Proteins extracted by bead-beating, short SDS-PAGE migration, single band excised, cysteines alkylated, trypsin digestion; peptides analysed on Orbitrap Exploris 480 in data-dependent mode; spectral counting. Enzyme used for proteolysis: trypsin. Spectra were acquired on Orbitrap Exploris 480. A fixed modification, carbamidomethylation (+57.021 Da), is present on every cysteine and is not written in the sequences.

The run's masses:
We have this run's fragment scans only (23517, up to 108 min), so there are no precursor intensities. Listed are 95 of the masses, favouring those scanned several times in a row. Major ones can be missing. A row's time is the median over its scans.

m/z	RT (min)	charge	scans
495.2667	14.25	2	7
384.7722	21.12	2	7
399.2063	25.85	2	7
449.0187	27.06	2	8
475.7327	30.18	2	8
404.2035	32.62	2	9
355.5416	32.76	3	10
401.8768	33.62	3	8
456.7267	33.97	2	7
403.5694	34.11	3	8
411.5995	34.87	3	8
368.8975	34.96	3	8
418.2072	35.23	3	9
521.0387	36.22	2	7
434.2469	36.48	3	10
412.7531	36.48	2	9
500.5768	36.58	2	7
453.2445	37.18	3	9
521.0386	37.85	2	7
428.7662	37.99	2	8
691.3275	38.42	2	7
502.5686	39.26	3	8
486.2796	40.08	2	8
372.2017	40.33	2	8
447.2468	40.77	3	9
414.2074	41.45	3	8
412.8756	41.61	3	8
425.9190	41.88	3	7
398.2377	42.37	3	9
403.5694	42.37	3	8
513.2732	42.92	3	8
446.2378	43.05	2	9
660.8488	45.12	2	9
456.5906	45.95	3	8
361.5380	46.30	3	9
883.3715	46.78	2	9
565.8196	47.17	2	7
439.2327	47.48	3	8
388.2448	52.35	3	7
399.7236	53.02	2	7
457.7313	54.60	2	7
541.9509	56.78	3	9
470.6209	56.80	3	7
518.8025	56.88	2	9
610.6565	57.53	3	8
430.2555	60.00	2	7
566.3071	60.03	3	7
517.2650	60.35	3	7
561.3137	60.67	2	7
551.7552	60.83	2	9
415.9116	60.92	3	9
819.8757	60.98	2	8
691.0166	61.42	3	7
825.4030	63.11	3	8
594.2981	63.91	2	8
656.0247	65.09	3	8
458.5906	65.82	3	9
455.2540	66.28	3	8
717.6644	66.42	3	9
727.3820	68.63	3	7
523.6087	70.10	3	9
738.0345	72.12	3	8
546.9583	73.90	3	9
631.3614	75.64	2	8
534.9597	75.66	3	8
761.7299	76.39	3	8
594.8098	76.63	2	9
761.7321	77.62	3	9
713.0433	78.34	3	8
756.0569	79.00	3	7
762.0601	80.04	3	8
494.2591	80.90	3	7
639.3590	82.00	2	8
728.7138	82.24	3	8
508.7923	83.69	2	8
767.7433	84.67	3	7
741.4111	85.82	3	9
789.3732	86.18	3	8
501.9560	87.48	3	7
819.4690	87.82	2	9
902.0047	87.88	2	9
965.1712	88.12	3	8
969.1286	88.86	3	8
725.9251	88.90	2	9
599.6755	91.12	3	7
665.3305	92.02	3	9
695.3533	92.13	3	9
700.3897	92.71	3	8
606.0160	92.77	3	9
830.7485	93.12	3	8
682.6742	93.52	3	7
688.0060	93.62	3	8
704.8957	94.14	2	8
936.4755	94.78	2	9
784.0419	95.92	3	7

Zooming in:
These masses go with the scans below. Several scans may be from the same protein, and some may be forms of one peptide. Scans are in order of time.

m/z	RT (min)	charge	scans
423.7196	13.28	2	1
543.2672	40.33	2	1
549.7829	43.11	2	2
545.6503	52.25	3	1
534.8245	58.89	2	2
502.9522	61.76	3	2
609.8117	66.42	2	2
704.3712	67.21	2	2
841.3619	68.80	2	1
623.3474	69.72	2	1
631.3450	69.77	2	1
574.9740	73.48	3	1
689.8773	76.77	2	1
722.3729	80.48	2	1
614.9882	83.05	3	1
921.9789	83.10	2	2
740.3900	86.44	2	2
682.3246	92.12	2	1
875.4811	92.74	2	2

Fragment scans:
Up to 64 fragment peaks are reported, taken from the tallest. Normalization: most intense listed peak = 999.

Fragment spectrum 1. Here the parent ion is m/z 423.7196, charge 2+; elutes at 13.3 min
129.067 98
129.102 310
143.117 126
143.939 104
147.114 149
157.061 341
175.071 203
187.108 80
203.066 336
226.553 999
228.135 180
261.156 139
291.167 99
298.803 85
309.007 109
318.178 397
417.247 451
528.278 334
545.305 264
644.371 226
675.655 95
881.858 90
Proposed sequence: SDVQVGGGK
Assignment confidence: 0.99
Competing matches: -
Interpreted peaks: {"129.102": "y1-18", "147.114": "y1", "175.071": "a2", "187.108": "y2-17", "203.066": "b2", "228.135": "int(VQ)", "261.156": "y3", "318.178": "y4", "417.247": "y5", "528.278": "y6-17", "545.305": "y6", "644.371": "y7"}

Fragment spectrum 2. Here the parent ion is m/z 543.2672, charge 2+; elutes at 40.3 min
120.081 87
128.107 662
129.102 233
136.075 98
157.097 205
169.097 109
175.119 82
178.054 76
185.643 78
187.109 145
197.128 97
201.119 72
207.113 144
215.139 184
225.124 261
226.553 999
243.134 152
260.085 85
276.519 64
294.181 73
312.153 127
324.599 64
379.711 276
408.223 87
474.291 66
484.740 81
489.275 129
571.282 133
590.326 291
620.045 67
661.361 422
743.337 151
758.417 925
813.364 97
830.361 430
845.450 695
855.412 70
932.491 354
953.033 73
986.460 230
Proposed sequence: VGVSGDYNFK
Assignment confidence: 0.99
Competing matches: -
Interpreted peaks: {"120.081": "F immonium", "129.102": "a2", "136.075": "Y immonium", "157.097": "b2", "294.181": "y2", "408.223": "y3", "571.282": "y4", "743.337": "y6", "830.361": "y7", "986.460": "y9"}

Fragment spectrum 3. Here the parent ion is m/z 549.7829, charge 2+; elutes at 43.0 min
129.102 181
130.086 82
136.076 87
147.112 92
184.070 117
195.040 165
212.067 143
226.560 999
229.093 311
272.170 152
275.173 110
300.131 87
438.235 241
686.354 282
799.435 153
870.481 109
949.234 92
Proposed sequence: NNALTFYQK
Assignment confidence: 0.99
Competing matches: -
Interpreted peaks: {"129.102": "y1-18", "130.086": "y1-17", "136.076": "Y immonium", "147.112": "y1", "212.067": "b2-17", "229.093": "b2", "275.173": "y2", "300.131": "b3", "438.235": "y3", "686.354": "y5", "799.435": "y6", "870.481": "y7"}

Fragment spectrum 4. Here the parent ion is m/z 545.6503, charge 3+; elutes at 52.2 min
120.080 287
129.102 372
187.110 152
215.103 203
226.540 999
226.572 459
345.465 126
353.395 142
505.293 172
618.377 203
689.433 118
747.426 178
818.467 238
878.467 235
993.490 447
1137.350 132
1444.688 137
Proposed sequence: KVLESFLEAETLKK
Assignment confidence: 0.60
Competing matches: -
Interpreted peaks: {"120.080": "F immonium", "129.102": "y1-18", "618.377": "y5", "689.433": "y6", "818.467": "y7"}

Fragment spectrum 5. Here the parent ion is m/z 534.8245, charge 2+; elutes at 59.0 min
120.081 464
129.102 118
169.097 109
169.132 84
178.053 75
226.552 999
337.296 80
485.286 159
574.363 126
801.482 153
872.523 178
Proposed sequence: VPANLLSNLK
Assignment confidence: 0.90
Competing matches: -
Interpreted peaks: {"129.102": "y1-18", "169.132": "a2", "485.286": "y9^2", "574.363": "y5", "801.482": "y7", "872.523": "y8"}

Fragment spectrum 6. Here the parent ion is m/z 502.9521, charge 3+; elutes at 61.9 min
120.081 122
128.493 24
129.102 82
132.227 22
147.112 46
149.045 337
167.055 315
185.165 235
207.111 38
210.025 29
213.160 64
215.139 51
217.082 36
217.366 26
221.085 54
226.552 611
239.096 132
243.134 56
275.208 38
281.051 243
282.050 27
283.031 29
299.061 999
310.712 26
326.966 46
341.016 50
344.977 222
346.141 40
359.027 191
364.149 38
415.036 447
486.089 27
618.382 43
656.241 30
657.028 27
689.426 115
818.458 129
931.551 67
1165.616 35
Proposed sequence: VLESFLEAETLKK
Assignment confidence: 0.99
Competing matches: -
Interpreted peaks: {"120.081": "F immonium", "129.102": "y1-18", "147.112": "y1", "185.165": "a2", "213.160": "b2", "275.208": "y2", "618.382": "y5", "689.426": "y6", "818.458": "y7", "931.551": "y8"}

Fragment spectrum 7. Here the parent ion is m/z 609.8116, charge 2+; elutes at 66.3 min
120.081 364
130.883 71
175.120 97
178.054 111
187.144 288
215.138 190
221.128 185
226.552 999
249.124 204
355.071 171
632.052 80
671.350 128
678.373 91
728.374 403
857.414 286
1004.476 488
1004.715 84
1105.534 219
Proposed sequence: ITFEGYGYIR
Assignment confidence: 0.99
Competing matches: -
Interpreted peaks: {"120.081": "F immonium", "175.120": "y1", "187.144": "a2", "215.138": "b2", "221.128": "int(TF-28)", "249.124": "int(TF)", "671.350": "y5", "728.374": "y6", "857.414": "y7", "1004.476": "y8", "1105.534": "y9"}

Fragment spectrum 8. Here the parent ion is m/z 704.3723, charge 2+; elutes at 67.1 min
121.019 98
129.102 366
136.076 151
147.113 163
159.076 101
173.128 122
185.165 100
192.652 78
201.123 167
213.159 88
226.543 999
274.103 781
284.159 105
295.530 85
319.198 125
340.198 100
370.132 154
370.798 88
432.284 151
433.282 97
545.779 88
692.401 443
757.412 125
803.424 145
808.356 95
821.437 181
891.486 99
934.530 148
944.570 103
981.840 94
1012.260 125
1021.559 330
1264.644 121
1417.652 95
Proposed sequence: TGDLSLEPYIATK
Assignment confidence: 0.99
Competing matches: -
Interpreted peaks: {"129.102": "y1-18", "136.076": "Y immonium", "147.113": "y1", "159.076": "b2", "173.128": "int(LS-28)", "201.123": "int(LS)", "274.103": "b3", "319.198": "y3", "432.284": "y4", "692.401": "y6", "803.424": "y7-18", "821.437": "y7", "934.530": "y8", "1021.559": "y9"}

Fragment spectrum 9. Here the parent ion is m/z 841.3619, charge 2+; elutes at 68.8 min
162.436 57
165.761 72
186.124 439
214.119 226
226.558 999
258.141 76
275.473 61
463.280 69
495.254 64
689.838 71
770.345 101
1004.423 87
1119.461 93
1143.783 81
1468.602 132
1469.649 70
Proposed sequence: NVADYDSFMGSGGSFK
Assignment confidence: 0.90
Competing matches: -
Interpreted peaks: {"186.124": "a2", "214.119": "b2", "495.254": "y5", "770.345": "y8", "1119.461": "y11", "1468.602": "y14"}

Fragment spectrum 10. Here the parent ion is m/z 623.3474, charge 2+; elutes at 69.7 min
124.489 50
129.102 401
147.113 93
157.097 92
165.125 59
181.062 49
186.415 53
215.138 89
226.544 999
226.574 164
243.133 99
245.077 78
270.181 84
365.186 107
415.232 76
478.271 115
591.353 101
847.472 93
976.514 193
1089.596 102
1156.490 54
Proposed sequence: GVLEQQLLSMK
Assignment confidence: 0.99
Competing matches: -
Interpreted peaks: {"129.102": "a2", "147.113": "y1", "157.097": "b2", "215.138": "int(LE-28)", "243.133": "int(LE)", "270.181": "b3", "365.186": "y3", "415.232": "y7-18^2", "478.271": "y4", "591.353": "y5", "847.472": "y7", "976.514": "y8", "1089.596": "y9"}

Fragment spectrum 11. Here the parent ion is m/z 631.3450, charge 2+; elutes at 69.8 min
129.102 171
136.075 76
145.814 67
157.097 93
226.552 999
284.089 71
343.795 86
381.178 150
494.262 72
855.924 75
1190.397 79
Relative to scan 10, this peptide measures about 16.00 Da heavier. Recurring here: scan 10's b2. Shifted by that mass: that scan's y3 to 381.178, y4 to 494.262.
Proposed sequence: GVLEQQLLSM(ox)K
Assignment confidence: 0.90
Competing matches: -
Interpreted peaks: {"129.102": "a2", "157.097": "b2", "381.178": "y3", "494.262": "y4"}

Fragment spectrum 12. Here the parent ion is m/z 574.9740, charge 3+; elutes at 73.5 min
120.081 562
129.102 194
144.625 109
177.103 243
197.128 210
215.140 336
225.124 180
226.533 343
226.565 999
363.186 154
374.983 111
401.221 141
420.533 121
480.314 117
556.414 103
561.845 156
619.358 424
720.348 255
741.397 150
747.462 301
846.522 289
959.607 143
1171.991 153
Proposed sequence: ELGADDYIVKPFSIR
Assignment confidence: 0.90
Competing matches: -
Interpreted peaks: {"120.081": "F immonium", "215.140": "a2", "225.124": "b2-18", "480.314": "y8^2", "561.845": "y9^2", "619.358": "y5", "747.462": "y6", "846.522": "y7", "959.607": "y8"}

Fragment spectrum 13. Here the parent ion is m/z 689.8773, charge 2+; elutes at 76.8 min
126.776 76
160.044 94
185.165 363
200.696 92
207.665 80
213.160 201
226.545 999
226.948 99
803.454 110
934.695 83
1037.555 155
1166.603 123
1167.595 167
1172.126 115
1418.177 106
Proposed sequence: VLESFLEAETLK
Assignment confidence: 0.90
Competing matches: -
Interpreted peaks: {"185.165": "a2", "213.160": "b2", "803.454": "y7", "1037.555": "y9", "1166.603": "y10"}

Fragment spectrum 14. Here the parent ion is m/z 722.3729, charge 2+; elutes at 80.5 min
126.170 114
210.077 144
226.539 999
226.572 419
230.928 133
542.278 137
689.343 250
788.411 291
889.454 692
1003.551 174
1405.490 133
Proposed sequence: VNNNLTVFFGYR
Assignment confidence: 0.90
Competing matches: -
Interpreted peaks: {"542.278": "y4", "689.343": "y5", "788.411": "y6", "889.454": "y7"}

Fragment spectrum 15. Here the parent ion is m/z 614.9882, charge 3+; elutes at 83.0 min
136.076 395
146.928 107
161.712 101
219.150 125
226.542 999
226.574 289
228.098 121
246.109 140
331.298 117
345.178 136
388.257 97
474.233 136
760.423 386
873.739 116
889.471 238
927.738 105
Proposed sequence: SSAVFVSYIEGDSIIQK
Assignment confidence: 0.90
Competing matches: -
Interpreted peaks: {"136.076": "Y immonium", "228.098": "b3-18", "246.109": "b3", "345.178": "b4", "388.257": "y3", "474.233": "b5-18", "760.423": "y7", "889.471": "y8"}

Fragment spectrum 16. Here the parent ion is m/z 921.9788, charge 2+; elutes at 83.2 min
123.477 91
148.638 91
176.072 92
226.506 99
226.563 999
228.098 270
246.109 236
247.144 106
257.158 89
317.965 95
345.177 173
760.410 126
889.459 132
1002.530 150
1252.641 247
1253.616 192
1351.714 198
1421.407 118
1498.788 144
The same neutral mass as scan 15, at another charge and at about the same time. The peaks in common include that scan's b3, b4, y7 and y8.
Proposed sequence: SSAVFVSYIEGDSIIQK
Assignment confidence: 0.90
Competing matches: -
Interpreted peaks: {"228.098": "b3-18", "246.109": "b3", "247.144": "int(VF)", "345.177": "b4", "760.410": "y7", "889.459": "y8", "1002.530": "y9", "1252.641": "y11", "1351.714": "y12", "1498.788": "y13"}

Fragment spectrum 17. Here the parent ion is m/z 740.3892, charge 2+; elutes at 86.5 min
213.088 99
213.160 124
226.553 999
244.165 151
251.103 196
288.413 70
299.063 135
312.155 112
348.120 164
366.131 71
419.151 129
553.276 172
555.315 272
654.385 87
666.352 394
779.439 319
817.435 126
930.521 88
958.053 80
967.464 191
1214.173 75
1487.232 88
Proposed sequence: DYSAILYVPDVPK
Assignment confidence: 0.99
Competing matches: -
Interpreted peaks: {"244.165": "y2", "251.103": "a2", "312.155": "int(VPD)", "348.120": "b3-18", "366.131": "b3", "419.151": "b4-18", "555.315": "y5", "654.385": "y6", "817.435": "y7", "930.521": "y8"}

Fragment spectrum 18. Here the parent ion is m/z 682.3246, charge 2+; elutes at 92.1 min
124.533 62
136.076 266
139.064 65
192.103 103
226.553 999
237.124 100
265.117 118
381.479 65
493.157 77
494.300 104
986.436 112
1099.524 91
Proposed sequence: YTLDDFDLFSK
Assignment confidence: 0.90
Competing matches: -
Interpreted peaks: {"136.076": "Y immonium", "237.124": "a2", "265.117": "b2", "493.157": "int(DDFD)", "494.300": "y4", "986.436": "y8", "1099.524": "y9"}

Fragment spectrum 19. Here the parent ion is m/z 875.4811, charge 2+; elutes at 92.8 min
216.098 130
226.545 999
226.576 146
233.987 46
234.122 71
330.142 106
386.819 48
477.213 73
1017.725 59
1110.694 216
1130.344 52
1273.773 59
Proposed sequence: TNNFYPLGLTLNVVGK
Assignment confidence: 0.90
Competing matches: -
Interpreted peaks: {"216.098": "b2", "330.142": "b3", "477.213": "b4", "1110.694": "y11", "1273.773": "y12"}

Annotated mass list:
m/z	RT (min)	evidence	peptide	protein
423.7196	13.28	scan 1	SDVQVGGGK	Uncharacterized protein (A0A7C4RXH0)
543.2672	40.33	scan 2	VGVSGDYNFK	Uncharacterized protein (A0A172T2W4)
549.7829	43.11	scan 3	NNALTFYQK	Uncharacterized protein (A0A7C4RXH0)
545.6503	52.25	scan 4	KVLESFLEAETLKK (uncertain)	Uncharacterized protein (A0A7C4RXH0), if the peptide is right
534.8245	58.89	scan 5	VPANLLSNLK	Uncharacterized protein (A0A7C4RXH0)
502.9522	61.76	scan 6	VLESFLEAETLKK	Uncharacterized protein (A0A7C4RXH0)
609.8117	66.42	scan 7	ITFEGYGYIR	a variant or close relative of Uncharacterized protein (A0A7C4RXH0)
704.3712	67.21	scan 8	TGDLSLEPYIATK	Uncharacterized protein (A0A172T2W4)
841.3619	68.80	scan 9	NVADYDSFMGSGGSFK	Uncharacterized protein (A0A172T2W4)
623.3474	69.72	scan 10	GVLEQQLLSMK	Uncharacterized protein (A0A7C4RXH0)
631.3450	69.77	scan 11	GVLEQQLLSM(ox)K	Uncharacterized protein (A0A7C4RXH0)
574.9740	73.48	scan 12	ELGADDYIVKPFSIR	XRE family transcriptional regulator (A0A172T1L4)
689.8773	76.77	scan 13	VLESFLEAETLK	Uncharacterized protein (A0A7C4RXH0)
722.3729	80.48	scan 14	VNNNLTVFFGYR	Uncharacterized protein (A0A172T2W4)
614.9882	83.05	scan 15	SSAVFVSYIEGDSIIQK	Uncharacterized protein (A0A7C4RXH0)
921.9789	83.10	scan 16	SSAVFVSYIEGDSIIQK	Uncharacterized protein (A0A7C4RXH0)
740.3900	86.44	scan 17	DYSAILYVPDVPK	a variant or close relative of Uncharacterized protein (A0A7C4RXH0)
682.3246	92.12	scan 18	YTLDDFDLFSK	Uncharacterized protein (A0A7C4RXH0)
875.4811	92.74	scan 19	TNNFYPLGLTLNVVGK	Uncharacterized protein (A0A172T2W4)

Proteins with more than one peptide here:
- Scans 1, 3, 5, 6, 7, 10, 11, 13, 15, 16, 17 and 18: 10 peptides of Uncharacterized protein (ENT72_01650, A0A7C4RXH0, Fervidobacterium pennivorans) or of its close relatives. Scan 4 may belong here too.
- Scans 2, 8, 9, 14 and 19: 5 peptides of Uncharacterized protein (JM64_04335, A0A172T2W4, Fervidobacterium pennivorans). These scans cover residues 88-115, 159-174 and 255-277 of its 305 residues.